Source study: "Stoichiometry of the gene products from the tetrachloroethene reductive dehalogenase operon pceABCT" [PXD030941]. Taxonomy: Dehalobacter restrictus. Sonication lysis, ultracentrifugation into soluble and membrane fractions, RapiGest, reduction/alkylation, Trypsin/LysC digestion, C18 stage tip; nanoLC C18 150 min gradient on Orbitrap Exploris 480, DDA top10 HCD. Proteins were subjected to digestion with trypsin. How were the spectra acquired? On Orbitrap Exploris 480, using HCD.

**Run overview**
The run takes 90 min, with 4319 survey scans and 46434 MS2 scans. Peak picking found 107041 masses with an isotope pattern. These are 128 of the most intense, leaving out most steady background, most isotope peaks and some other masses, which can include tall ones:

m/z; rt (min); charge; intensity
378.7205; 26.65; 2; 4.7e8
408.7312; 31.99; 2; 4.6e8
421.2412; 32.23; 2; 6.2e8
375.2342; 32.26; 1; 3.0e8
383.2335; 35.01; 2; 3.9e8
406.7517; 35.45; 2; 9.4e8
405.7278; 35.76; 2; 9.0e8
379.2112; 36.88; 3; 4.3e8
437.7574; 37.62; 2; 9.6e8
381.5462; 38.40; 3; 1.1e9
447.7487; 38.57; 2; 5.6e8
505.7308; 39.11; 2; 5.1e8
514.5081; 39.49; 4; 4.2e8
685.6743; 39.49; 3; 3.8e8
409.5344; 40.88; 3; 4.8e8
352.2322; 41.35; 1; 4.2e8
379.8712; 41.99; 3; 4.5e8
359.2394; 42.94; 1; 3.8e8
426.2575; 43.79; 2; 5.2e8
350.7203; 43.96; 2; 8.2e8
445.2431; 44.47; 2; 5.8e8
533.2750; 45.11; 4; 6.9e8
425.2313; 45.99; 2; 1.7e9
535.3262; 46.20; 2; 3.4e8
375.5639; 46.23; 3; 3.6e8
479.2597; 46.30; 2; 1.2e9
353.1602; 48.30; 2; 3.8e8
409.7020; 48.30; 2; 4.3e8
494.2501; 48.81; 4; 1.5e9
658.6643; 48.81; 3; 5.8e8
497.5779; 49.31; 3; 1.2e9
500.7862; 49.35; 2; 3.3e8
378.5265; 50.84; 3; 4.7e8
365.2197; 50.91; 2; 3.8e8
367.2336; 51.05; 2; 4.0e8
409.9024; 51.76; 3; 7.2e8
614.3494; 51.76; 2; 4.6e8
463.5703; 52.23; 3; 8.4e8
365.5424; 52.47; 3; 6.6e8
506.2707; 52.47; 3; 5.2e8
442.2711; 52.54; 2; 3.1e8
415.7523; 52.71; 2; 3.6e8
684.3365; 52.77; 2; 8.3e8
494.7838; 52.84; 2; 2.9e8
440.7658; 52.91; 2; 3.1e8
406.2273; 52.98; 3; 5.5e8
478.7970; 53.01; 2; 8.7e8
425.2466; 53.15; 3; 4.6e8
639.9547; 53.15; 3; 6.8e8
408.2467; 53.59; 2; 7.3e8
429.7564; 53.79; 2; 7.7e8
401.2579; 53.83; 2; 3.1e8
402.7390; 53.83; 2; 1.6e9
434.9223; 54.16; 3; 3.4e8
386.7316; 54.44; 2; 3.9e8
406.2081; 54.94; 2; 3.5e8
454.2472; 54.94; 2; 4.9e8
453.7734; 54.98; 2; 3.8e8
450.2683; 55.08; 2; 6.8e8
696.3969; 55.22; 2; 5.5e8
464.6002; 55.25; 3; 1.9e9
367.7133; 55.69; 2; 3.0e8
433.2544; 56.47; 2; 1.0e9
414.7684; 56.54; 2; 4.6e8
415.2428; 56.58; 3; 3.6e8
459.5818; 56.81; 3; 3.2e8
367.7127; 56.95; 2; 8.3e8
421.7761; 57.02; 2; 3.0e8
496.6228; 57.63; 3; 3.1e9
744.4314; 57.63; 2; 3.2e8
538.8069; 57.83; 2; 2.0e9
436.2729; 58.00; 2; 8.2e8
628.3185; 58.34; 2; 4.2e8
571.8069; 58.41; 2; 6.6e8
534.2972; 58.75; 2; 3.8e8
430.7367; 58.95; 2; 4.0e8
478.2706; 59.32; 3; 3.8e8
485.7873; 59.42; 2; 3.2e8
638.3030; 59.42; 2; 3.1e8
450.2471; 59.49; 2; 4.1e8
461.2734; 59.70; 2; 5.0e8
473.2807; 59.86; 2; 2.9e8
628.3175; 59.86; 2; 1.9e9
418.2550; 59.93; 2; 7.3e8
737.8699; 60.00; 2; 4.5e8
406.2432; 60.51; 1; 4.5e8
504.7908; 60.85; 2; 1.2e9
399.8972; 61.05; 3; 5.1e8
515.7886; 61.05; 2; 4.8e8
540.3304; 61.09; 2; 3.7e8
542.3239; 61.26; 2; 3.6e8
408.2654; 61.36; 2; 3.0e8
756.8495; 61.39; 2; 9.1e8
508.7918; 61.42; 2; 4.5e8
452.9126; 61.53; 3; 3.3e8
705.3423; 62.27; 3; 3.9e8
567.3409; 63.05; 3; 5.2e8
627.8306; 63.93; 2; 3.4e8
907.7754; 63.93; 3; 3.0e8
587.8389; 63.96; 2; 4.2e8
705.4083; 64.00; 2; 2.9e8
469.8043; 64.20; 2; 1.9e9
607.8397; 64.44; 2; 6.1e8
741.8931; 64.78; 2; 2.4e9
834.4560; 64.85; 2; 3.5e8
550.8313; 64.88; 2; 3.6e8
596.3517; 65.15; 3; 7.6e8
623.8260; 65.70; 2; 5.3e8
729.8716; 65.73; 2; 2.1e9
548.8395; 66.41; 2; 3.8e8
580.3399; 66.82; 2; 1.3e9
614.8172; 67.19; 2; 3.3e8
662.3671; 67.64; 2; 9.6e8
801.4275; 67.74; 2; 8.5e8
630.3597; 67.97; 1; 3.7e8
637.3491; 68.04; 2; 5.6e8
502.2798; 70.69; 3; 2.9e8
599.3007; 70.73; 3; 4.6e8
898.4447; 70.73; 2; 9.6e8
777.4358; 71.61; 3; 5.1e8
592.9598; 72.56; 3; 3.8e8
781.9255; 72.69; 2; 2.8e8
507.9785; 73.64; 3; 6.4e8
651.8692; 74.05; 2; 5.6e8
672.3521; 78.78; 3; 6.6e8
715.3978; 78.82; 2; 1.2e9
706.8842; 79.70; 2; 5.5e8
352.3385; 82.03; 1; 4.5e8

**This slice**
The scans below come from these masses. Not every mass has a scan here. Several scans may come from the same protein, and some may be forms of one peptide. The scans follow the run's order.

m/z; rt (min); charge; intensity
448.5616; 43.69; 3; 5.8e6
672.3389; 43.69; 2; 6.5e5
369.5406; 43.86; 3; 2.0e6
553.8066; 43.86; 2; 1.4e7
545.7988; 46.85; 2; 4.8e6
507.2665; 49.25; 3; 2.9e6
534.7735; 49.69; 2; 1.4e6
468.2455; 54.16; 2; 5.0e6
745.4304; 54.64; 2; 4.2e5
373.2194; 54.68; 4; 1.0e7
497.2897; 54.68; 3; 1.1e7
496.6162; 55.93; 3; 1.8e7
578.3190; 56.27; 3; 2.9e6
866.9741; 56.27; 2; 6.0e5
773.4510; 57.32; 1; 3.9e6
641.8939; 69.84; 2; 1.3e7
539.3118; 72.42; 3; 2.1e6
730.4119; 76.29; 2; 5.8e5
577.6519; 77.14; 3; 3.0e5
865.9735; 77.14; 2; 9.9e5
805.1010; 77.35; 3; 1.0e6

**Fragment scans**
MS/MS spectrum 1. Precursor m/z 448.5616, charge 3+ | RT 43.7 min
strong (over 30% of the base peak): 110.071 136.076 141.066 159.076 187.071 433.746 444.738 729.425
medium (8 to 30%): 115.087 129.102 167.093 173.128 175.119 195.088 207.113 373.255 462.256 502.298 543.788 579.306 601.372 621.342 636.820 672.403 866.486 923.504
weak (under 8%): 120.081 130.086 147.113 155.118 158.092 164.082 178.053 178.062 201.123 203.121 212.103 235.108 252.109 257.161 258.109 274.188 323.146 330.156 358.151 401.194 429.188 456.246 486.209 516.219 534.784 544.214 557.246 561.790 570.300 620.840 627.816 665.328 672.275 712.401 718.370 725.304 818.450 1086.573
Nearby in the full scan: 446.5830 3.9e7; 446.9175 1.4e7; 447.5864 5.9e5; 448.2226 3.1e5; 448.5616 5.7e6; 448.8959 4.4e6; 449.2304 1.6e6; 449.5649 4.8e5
Sequences that fit:
1. ADAYGHGAVEVVR | 99%
Source protein: Alanine racemase (alr, A0A857DLP5)
Matched peaks:
110.071  imm(H)
136.076  imm(Y)
158.092  y1-NH3
159.076  a2
167.093  internal GH-CO
175.119  y1
187.071  b2
195.088  internal GH
207.113  internal AY-CO
235.108  internal AY
252.109  internal GHG
257.161  y2-NH3
258.109  b3
274.188  y2
323.146  internal GHGA
358.151  internal YGH
373.255  y3
429.188  internal AYGH
433.746  y8++
462.256  y9++
502.298  y4
534.784  y10-H2O++
543.788  y10++
570.300  y11-H2O++
579.306  y11++
601.372  y5
627.816  y12-H2O++
636.820  y12++
672.275  b7
672.403  y6
712.401  y7-NH3
725.304  b8-H2O
729.425  y7
866.486  y8
923.504  y9
1086.573  y10

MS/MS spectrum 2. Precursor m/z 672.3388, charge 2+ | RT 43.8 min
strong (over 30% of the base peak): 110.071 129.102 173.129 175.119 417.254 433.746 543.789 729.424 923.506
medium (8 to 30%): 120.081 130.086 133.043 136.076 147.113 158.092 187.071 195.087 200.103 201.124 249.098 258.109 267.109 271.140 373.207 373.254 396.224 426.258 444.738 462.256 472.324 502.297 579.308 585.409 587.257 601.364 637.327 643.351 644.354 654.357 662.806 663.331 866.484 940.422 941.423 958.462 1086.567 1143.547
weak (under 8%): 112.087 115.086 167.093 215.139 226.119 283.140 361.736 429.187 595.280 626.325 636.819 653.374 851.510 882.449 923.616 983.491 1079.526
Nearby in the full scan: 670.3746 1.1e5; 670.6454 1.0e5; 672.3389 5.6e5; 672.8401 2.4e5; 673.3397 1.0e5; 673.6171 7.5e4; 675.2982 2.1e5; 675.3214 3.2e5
The same neutral mass as scan 1, at another charge and at about the same time. Shared peaks include scan 1's y8, y8++, y9, y9++, y10, y10++, y11++ and y12++.
Sequences that fit:
1. ADAYGHGAVEVVR | 99%
Source protein: Alanine racemase (alr, A0A857DLP5)
Matched peaks:
110.071  imm(H)
112.087  imm(R-NH3)
136.076  imm(Y)
158.092  y1-NH3
167.093  internal GH-CO
175.119  y1
187.071  b2
195.087  internal GH
258.109  b3
373.254  y3
429.187  internal AYGH
433.746  y8++
462.256  y9++
502.297  y4
543.789  y10++
579.308  y11++
601.364  y5
636.819  y12++
663.331  p-H2O++
729.424  y7
866.484  y8
923.506  y9
1086.567  y10

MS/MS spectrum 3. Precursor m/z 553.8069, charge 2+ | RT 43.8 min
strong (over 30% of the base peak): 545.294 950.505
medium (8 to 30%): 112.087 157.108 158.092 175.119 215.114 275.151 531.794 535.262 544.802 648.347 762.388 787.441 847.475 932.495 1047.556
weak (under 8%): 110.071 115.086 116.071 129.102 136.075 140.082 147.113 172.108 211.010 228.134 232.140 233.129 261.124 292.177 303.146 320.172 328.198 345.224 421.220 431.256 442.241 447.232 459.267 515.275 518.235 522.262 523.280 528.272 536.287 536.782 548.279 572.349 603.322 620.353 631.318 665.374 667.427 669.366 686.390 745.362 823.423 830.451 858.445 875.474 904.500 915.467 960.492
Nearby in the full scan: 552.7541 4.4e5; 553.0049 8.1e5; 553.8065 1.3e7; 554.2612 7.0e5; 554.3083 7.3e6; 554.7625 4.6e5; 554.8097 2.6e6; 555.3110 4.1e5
Sequences that fit:
1. RYTNLNLGR | 99%
Source protein: Adenylate cyclase (GQ588_06550, A0A857DNA1)
Matched peaks:
112.087  imm(R-NH3)
136.075  imm(Y)
157.108  y1-H2O
158.092  y1-NH3
175.119  y1
215.114  y2-NH3
228.134  internal NL
232.140  y2
292.177  a2
303.146  b2-NH3
320.172  b2
328.198  y3-NH3
345.224  y3
421.220  b3
442.241  y4-NH3
459.267  y4
518.235  b4-NH3
535.262  b4
544.802  p-H2O++
545.294  p-NH3++
572.349  y5
620.353  a5
631.318  b5-NH3
648.347  b5
669.366  y6-NH3
686.390  y6
745.362  b6-NH3
762.388  b6
787.441  y7
847.475  a7
858.445  b7-NH3
875.474  b7
904.500  a8
915.467  b8-NH3
932.495  b8
950.505  y8

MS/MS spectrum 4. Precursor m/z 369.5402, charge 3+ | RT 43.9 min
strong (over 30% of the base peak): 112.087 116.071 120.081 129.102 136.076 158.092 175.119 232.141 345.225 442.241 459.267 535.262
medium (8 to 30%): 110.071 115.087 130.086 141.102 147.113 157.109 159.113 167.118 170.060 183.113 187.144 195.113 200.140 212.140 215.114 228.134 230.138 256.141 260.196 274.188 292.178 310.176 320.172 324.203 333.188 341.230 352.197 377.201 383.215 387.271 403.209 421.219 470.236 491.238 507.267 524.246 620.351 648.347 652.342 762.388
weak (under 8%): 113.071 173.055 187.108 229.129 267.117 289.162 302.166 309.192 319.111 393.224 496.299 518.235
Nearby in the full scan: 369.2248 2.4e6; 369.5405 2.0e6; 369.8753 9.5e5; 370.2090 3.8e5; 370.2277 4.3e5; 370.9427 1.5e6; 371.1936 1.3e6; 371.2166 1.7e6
Same neutral mass as scan 3, at another charge and at about the same time. The peaks in common include that scan's b3, b4, b5, b6, y1, y2, y3 and y4.
Sequences that fit:
1. RYTNLNLGR | 99%
Source protein: Adenylate cyclase (GQ588_06550, A0A857DNA1)
Matched peaks:
112.087  imm(R-NH3)
136.076  imm(Y)
157.109  y1-H2O
158.092  y1-NH3
175.119  y1
200.140  internal NL-CO
215.114  y2-NH3
228.134  internal NL
230.138  y4++
232.141  y2
292.178  a2
320.172  b2
345.225  y3
393.224  a3
403.209  b3-H2O
421.219  b3
442.241  y4-NH3
459.267  y4
507.267  a4
518.235  b4-NH3
535.262  b4
620.351  a5
648.347  b5
762.388  b6

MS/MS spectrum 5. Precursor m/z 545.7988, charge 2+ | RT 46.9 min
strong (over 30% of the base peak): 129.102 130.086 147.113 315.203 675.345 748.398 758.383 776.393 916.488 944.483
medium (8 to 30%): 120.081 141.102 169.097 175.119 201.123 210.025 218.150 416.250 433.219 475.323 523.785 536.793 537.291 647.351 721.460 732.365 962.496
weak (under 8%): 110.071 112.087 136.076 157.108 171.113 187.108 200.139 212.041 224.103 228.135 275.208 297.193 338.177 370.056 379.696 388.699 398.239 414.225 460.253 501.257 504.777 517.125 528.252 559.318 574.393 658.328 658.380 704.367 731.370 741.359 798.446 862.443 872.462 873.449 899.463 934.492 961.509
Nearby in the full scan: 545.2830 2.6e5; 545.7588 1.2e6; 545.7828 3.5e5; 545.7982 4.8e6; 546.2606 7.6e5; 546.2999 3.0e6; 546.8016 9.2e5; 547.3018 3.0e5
Sequences that fit:
1. RFELETPAK | 99%
Source protein: Adenylate cyclase (GQ588_06550, A0A857DNA1)
Matched peaks:
112.087  imm(R-NH3)
120.081  imm(F)
129.102  y1-H2O
130.086  y1-NH3
141.102  internal PA-CO
147.113  y1
169.097  internal PA
200.139  y2-H2O
201.123  y2-NH3
218.150  y2
297.193  y3-H2O
315.203  y3
338.177  b5++
379.696  b6-H2O++
388.699  b6++
398.239  y4-H2O
416.250  y4
433.219  b3
536.793  p-H2O++
647.351  a5
658.380  y6
675.345  b5
748.398  a6
758.383  b6-H2O
776.393  b6
873.449  b7
916.488  a8
934.492  y8
944.483  b8

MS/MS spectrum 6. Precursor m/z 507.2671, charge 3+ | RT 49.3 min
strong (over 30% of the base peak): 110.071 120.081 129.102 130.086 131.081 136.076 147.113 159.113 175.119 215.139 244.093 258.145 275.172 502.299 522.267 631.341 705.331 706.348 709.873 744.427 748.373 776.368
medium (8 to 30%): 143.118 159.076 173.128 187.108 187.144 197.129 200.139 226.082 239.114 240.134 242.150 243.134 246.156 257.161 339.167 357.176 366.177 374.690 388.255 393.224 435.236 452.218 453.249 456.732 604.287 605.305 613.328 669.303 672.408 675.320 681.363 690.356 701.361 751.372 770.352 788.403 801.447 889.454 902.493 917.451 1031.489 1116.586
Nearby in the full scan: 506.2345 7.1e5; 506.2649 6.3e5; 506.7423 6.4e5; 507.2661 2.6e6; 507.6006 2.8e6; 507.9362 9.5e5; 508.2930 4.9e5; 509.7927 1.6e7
Sequences that fit:
1. TGFRENALENIQK | 99%
Source protein: Alanine racemase (alr, A0A857DLP5)
Matched peaks:
120.081  imm(F)
129.102  y1-H2O
130.086  y1-NH3
131.081  a2
147.113  y1
159.076  b2
257.161  y2-H2O
258.145  y2-NH3
275.172  y2
339.167  internal LEN-H2O
357.176  internal LEN
388.255  y3
502.299  y4
613.328  y5-H2O
631.341  y5
681.363  y11++
701.361  y12-NH3++
705.331  b6
709.873  y12++
744.427  y6
748.373  a7
776.368  b7
889.454  b8

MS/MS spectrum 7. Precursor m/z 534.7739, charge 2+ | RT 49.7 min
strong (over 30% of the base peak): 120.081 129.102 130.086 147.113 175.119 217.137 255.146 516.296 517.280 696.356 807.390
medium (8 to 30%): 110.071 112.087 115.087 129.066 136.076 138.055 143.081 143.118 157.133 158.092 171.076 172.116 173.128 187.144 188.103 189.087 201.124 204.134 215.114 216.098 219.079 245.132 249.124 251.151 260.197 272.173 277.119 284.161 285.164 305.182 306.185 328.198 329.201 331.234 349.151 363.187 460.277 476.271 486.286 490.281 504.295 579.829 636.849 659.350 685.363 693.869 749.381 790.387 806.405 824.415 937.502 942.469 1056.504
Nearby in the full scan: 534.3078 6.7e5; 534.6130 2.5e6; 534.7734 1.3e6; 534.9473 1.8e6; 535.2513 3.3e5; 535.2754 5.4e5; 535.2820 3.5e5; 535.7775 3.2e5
Sequences that fit:
1. MIQGYLSEK | 99%
Source protein: Adenylate cyclase (GQ588_06550, A0A857DNA1)
Matched peaks:
129.102  y1-H2O
130.086  y1-NH3
136.076  imm(Y)
147.113  y1
217.137  a2
245.132  b2
349.151  internal QGY
363.187  y3
476.271  y4
696.356  y6
806.405  y7-H2O
807.390  y7-NH3
824.415  y7
937.502  y8

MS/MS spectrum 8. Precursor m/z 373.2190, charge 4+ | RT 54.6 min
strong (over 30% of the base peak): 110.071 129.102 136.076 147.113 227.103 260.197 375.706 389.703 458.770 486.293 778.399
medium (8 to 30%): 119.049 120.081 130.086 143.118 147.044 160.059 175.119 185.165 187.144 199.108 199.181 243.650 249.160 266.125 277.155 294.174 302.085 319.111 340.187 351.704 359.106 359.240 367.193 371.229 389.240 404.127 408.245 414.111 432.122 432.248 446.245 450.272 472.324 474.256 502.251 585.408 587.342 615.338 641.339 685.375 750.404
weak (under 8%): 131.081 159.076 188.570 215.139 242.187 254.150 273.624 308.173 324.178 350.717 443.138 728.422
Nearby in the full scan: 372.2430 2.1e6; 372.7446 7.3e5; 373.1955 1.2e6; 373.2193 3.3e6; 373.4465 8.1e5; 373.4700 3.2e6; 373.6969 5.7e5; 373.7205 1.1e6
Sequences that fit:
1. YLVHQHLLPELK | 99%
Source protein: Adenylate cyclase (GQ588_06550, A0A857DNA1)
Matched peaks:
110.071  imm(H)
129.102  y1-H2O
130.086  y1-NH3
136.076  imm(Y)
147.113  y1
242.187  y2-H2O
243.650  y4++
249.160  a2
260.197  y2
277.155  b2
340.187  internal LPE
371.229  y3-H2O
389.240  y3
389.703  b6++
446.245  b7++
486.293  y4
502.251  internal VHQH
641.339  b5
750.404  a6
778.399  b6

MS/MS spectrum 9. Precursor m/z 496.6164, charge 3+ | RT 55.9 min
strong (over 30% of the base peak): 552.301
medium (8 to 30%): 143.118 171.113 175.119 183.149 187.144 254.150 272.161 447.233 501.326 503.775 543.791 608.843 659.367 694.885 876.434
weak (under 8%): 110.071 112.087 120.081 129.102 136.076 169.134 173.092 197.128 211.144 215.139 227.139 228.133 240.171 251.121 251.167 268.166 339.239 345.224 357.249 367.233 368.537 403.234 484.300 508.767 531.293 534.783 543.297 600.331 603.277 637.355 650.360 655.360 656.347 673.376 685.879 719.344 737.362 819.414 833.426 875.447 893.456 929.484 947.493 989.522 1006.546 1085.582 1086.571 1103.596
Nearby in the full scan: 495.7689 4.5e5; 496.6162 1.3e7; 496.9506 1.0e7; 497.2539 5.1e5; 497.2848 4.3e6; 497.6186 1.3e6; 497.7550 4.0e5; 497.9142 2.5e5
Sequences that fit:
1. VATLPIGYGDGLRR | 99%
Source protein: Alanine racemase (alr, A0A857DLP5)
Matched peaks:
112.087  imm(R-NH3)
136.076  imm(Y)
143.118  a2
171.113  b2
173.092  internal AT
175.119  y1
183.149  internal LP-CO
187.144  internal TL-CO
197.128  internal TL-H2O
211.144  internal LP
215.139  internal TL
251.167  y4++
254.150  b3-H2O
268.166  internal PIG
272.161  b3
367.233  b4-H2O
447.233  y8++
484.300  y4-NH3
501.326  y4
503.775  y9++
543.297  y10-H2O++
543.791  y10-NH3++
552.301  y10++
600.331  y11-NH3++
603.277  internal PIGYGD
608.843  y11++
650.360  y12-H2O++
655.360  y6-H2O
656.347  y6-NH3
659.367  y12++
673.376  y6
685.879  y13-H2O++
694.885  y13++
819.414  y7-NH3
875.447  y8-H2O
876.434  y8-NH3
893.456  y8
989.522  y9-NH3
1006.546  y9
1085.582  y10-H2O
1086.571  y10-NH3
1103.596  y10

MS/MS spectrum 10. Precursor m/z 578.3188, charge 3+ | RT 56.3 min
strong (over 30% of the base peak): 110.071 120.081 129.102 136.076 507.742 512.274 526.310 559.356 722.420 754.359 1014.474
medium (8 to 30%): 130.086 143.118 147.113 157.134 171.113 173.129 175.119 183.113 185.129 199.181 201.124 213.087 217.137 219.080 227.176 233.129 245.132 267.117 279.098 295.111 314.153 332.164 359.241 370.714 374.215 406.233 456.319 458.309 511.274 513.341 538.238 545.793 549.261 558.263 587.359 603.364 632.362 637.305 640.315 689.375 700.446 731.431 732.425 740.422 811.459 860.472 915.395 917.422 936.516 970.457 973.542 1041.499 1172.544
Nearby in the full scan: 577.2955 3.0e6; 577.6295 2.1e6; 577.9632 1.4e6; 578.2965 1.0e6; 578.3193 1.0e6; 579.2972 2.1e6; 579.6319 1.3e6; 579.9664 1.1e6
Sequences that fit:
1. RIQQYAGSEIMPIVK | 99%
Source protein: Alanine racemase (alr, A0A857DLP5)
Matched peaks:
129.102  y1-H2O
130.086  y1-NH3
136.076  imm(Y)
147.113  y1
456.319  y4
526.310  b4
587.359  y5
689.375  b5
700.446  y6
973.542  y9

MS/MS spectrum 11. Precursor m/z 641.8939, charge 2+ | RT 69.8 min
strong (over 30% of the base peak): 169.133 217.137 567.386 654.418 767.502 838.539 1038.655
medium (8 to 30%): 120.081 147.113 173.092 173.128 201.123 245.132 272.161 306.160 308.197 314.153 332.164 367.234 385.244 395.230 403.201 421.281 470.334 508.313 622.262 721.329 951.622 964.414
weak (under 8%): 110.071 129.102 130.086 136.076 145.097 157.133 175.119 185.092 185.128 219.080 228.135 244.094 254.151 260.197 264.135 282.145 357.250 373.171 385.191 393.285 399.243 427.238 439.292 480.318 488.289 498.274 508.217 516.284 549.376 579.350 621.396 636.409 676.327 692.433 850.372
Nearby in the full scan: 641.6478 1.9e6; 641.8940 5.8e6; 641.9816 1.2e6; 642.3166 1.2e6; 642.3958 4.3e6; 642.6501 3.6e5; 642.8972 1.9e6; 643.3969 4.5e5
Sequences that fit:
1. LMSLAISPPIIK | 99%
Source protein: Adenylate cyclase (GQ588_06550, A0A857DNA1)
Matched peaks:
129.102  y1-H2O
130.086  y1-NH3
147.113  y1
157.133  internal LA-CO
173.128  internal SL-CO
185.092  internal SP
185.128  internal LA
201.123  internal SL
217.137  a2
219.080  internal MS
245.132  b2
254.151  internal SLA-H2O
260.197  y2
264.135  internal SPP-H2O
272.161  internal SLA
282.145  internal SPP
308.197  internal PPI
314.153  b3-H2O
332.164  b3
385.244  internal SLAI
395.230  internal ISPP
403.201  internal MSLA
421.281  internal PPII
427.238  b4-H2O
470.334  y4
488.289  a5
498.274  b5-H2O
516.284  b5
567.386  y5
636.409  y6-H2O
654.418  y6
767.502  y7
838.539  y8
951.622  y9
1038.655  y10

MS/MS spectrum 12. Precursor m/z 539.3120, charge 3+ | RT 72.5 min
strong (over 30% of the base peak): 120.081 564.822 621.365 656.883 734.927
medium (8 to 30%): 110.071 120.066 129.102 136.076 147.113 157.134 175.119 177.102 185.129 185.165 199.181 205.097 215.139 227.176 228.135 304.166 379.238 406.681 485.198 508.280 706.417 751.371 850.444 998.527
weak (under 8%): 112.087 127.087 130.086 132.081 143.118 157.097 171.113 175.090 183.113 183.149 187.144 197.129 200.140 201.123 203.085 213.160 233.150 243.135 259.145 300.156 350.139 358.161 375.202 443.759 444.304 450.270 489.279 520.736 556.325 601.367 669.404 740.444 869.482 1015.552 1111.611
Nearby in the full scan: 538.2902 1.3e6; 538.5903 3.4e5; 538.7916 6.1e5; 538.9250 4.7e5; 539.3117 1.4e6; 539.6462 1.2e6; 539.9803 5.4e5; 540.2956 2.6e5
Sequences that fit:
1. FGVAILEEALELRR | 99%
Source protein: Alanine racemase (alr, A0A857DLP5)
Matched peaks:
112.087  imm(R-NH3)
120.081  imm(F)
129.102  internal GV-CO
143.118  internal VA-CO
157.097  internal GV
157.134  internal AI-CO
171.113  internal VA
175.119  y1
177.102  a2
185.129  internal AI
199.181  internal IL-CO
205.097  b2
215.139  internal LE-CO
227.176  internal IL
228.135  internal GVA
243.135  internal LE
304.166  b3
375.202  b4
379.238  y6++
443.759  y7++
444.304  y3
508.280  y8++
556.325  y4-NH3
564.822  y9++
601.367  b6
621.365  y10++
656.883  y11++
669.404  y5-NH3
706.417  y12++
734.927  y13++
740.444  y6-NH3
869.482  y7-NH3
998.527  y8-NH3
1015.552  y8
1111.611  y9-NH3

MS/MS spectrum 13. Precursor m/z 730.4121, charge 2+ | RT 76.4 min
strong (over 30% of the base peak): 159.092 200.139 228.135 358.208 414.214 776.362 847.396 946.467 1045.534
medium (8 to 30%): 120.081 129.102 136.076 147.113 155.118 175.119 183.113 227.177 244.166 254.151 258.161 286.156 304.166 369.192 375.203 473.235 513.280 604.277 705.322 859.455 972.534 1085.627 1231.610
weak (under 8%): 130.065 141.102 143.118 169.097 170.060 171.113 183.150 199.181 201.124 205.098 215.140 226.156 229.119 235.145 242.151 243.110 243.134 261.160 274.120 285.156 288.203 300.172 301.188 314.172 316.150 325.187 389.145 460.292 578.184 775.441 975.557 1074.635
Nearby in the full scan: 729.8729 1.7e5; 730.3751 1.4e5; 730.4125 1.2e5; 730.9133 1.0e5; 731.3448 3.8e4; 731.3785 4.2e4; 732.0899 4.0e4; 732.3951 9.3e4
Compared with scan 12, this peptide measures about 156.10 Da lighter. The peaks in common include scan 12's b2, b3, b4 and y1. Moved by the same mass: that scan's y3 to 288.203 (y2 here).
Sequences that fit:
1. FGVAILEEALELR | 90%
Source protein: Alanine racemase (alr, A0A857DLP5)
Matched peaks:
120.081  imm(F)
175.119  y1
205.098  b2
286.156  b3-H2O
288.203  y2
304.166  b3
375.203  b4
859.455  b8
972.534  y8
1085.627  y9

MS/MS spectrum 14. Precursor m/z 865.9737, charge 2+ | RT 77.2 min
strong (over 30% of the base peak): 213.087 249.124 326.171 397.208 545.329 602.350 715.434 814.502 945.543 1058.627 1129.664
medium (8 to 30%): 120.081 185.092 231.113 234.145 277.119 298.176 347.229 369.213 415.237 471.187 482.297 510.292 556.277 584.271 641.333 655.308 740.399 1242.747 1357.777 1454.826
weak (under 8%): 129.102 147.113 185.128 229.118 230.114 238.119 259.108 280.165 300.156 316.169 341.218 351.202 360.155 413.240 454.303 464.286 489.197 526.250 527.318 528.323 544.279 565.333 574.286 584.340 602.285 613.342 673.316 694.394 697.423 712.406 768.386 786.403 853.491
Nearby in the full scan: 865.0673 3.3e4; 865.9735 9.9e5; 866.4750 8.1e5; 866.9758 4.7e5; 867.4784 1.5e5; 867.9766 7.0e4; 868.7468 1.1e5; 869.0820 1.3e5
Sequences that fit:
1. EFPDIALMVIGPTLSK | 99%
Source protein: Alanine racemase (alr, A0A857DLP5)
Matched peaks:
120.081  imm(F)
129.102  y1-H2O
147.113  y1
185.092  internal PD-CO
185.128  internal IA
213.087  internal PD
229.118  internal DI
234.145  y2
249.124  a2
259.108  b2-H2O
277.119  b2
300.156  internal DIA
316.169  internal ALM
326.171  internal PDI
347.229  y3
360.155  internal FPD
369.213  internal IGPT
397.208  internal PDIA
413.240  internal DIAL
415.237  internal ALMV
471.187  b4-H2O
489.197  b4
510.292  internal PDIAL
527.318  y5-H2O
545.329  y5
565.333  y11++
574.286  a5
584.271  b5-H2O
584.340  y6-H2O
602.285  b5
602.350  y6
641.333  internal PDIALM
655.308  b6-H2O
673.316  b6
697.423  y7-H2O
715.434  y7
768.386  b7-H2O
786.403  b7
814.502  y8
945.543  y9
1058.627  y10
1129.664  y11
1242.747  y12
1357.777  y13
1454.826  y14

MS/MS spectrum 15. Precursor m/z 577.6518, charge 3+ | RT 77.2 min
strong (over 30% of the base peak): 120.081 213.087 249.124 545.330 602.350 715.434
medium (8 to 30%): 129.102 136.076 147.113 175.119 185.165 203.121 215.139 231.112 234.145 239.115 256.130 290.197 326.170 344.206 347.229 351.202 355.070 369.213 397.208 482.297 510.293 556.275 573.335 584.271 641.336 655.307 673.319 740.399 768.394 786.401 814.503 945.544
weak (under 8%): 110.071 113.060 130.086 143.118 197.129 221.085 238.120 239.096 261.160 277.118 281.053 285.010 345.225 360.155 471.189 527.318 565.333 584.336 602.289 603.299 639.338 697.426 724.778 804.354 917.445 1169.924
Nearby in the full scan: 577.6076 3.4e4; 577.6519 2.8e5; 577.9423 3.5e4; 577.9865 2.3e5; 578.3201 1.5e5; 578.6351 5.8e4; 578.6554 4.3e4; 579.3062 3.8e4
Same neutral mass as scan 14, at another charge and at about the same time. The peaks in common include scan 14's y2, y3, y5, y6, y7, y8, y9 and y11++.
Sequences that fit:
1. EFPDIALMVIGPTLSK | 99%
Source protein: Alanine racemase (alr, A0A857DLP5)
Matched peaks:
120.081  imm(F)
129.102  y1-H2O
130.086  y1-NH3
147.113  y1
197.129  internal TL-H2O
213.087  internal PD
215.139  internal TL
234.145  y2
238.120  internal GPT-H2O
249.124  a2
256.130  internal GPT
277.118  b2
326.170  internal PDI
347.229  y3
360.155  internal FPD
369.213  internal IGPT
397.208  internal PDIA
471.189  b4-H2O
510.293  internal PDIAL
527.318  y5-H2O
545.330  y5
565.333  y11++
584.271  b5-H2O
584.336  y6-H2O
602.350  y6
641.336  internal PDIALM
655.307  b6-H2O
673.319  b6
697.426  y7-H2O
715.434  y7
768.394  b7-H2O
786.401  b7
814.503  y8
917.445  b8
945.544  y9

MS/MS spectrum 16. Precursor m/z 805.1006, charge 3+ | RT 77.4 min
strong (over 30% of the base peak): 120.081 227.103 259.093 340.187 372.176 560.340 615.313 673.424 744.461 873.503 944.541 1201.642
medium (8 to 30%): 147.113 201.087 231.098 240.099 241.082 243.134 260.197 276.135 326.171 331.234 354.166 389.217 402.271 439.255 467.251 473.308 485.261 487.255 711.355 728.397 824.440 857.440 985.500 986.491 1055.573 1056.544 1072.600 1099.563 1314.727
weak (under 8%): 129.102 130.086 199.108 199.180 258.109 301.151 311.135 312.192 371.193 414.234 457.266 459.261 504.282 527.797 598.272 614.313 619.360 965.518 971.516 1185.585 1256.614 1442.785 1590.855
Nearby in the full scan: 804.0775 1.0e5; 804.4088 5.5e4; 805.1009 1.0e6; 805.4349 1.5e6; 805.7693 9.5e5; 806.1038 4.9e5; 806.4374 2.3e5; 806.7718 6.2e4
Sequences that fit:
1. EEIIPEIFQIEQAEALSAAALK | 99%
Source protein: Alanine racemase (alr, A0A857DLP5)
Matched peaks:
120.081  imm(F)
129.102  y1-H2O
130.086  y1-NH3
147.113  y1
199.108  internal PE-CO
201.087  internal AE
227.103  internal PE
231.098  a2
240.099  internal EQ-H2O
241.082  b2-H2O
243.134  internal EI
258.109  internal EQ
259.093  b2
260.197  y2
276.135  internal FQ
301.151  internal SAAA
331.234  y3
340.187  internal IPE
354.166  b3-H2O
371.193  internal QIE
372.176  b3
389.217  internal IFQ
402.271  y4
457.266  a4
467.251  b4-H2O
473.308  y5
485.261  b4
487.255  internal PEIF
527.797  y11-H2O++
560.340  y6
615.313  internal PEIFQ
673.424  y7
711.355  b6
728.397  internal PEIFQI
744.461  y8
824.440  b7
873.503  y9
944.541  y10
971.516  b8
1055.573  y11-NH3
1072.600  y11
1099.563  b9
1201.642  y12
1314.727  y13
1442.785  y14

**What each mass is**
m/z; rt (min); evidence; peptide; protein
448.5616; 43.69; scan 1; ADAYGHGAVEVVR; alr
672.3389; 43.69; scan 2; ADAYGHGAVEVVR; alr
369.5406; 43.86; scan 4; RYTNLNLGR; Adenylate cyclase (A0A857DNA1)
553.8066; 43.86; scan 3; RYTNLNLGR; Adenylate cyclase (A0A857DNA1)
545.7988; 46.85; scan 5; RFELETPAK; Adenylate cyclase (A0A857DNA1)
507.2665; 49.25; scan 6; TGFRENALENIQK; alr
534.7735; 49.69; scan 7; MIQGYLSEK; Adenylate cyclase (A0A857DNA1)
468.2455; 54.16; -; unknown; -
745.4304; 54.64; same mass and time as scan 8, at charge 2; YLVHQHLLPELK; Adenylate cyclase (A0A857DNA1)
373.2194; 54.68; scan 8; YLVHQHLLPELK; Adenylate cyclase (A0A857DNA1)
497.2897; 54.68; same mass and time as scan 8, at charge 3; YLVHQHLLPELK; Adenylate cyclase (A0A857DNA1)
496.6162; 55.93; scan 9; VATLPIGYGDGLRR; alr
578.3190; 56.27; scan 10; RIQQYAGSEIMPIVK; alr
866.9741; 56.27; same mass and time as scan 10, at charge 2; RIQQYAGSEIMPIVK; alr
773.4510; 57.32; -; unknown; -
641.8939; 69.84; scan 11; LMSLAISPPIIK; Adenylate cyclase (A0A857DNA1)
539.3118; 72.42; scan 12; FGVAILEEALELRR; alr
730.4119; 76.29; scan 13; FGVAILEEALELR; alr
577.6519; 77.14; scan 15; EFPDIALMVIGPTLSK; alr
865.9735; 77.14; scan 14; EFPDIALMVIGPTLSK; alr
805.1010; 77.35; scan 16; EEIIPEIFQIEQAEALSAAALK; alr

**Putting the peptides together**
- Scans 1, 2, 6, 9, 10, 12, 13, 14, 15 and 16: 8 peptides of Alanine racemase (alr, A0A857DLP5). These scans cover residues 22-49, 59-88, 96-117, 135-147 and 274-287 of its 372 residues.
- Scans 3, 4, 5, 7, 8 and 11: 5 peptides of Adenylate cyclase (GQ588_06550, A0A857DNA1). These scans cover residues 7-18, 23-31, 56-64, 74-85 and 141-149 of its 160 residues.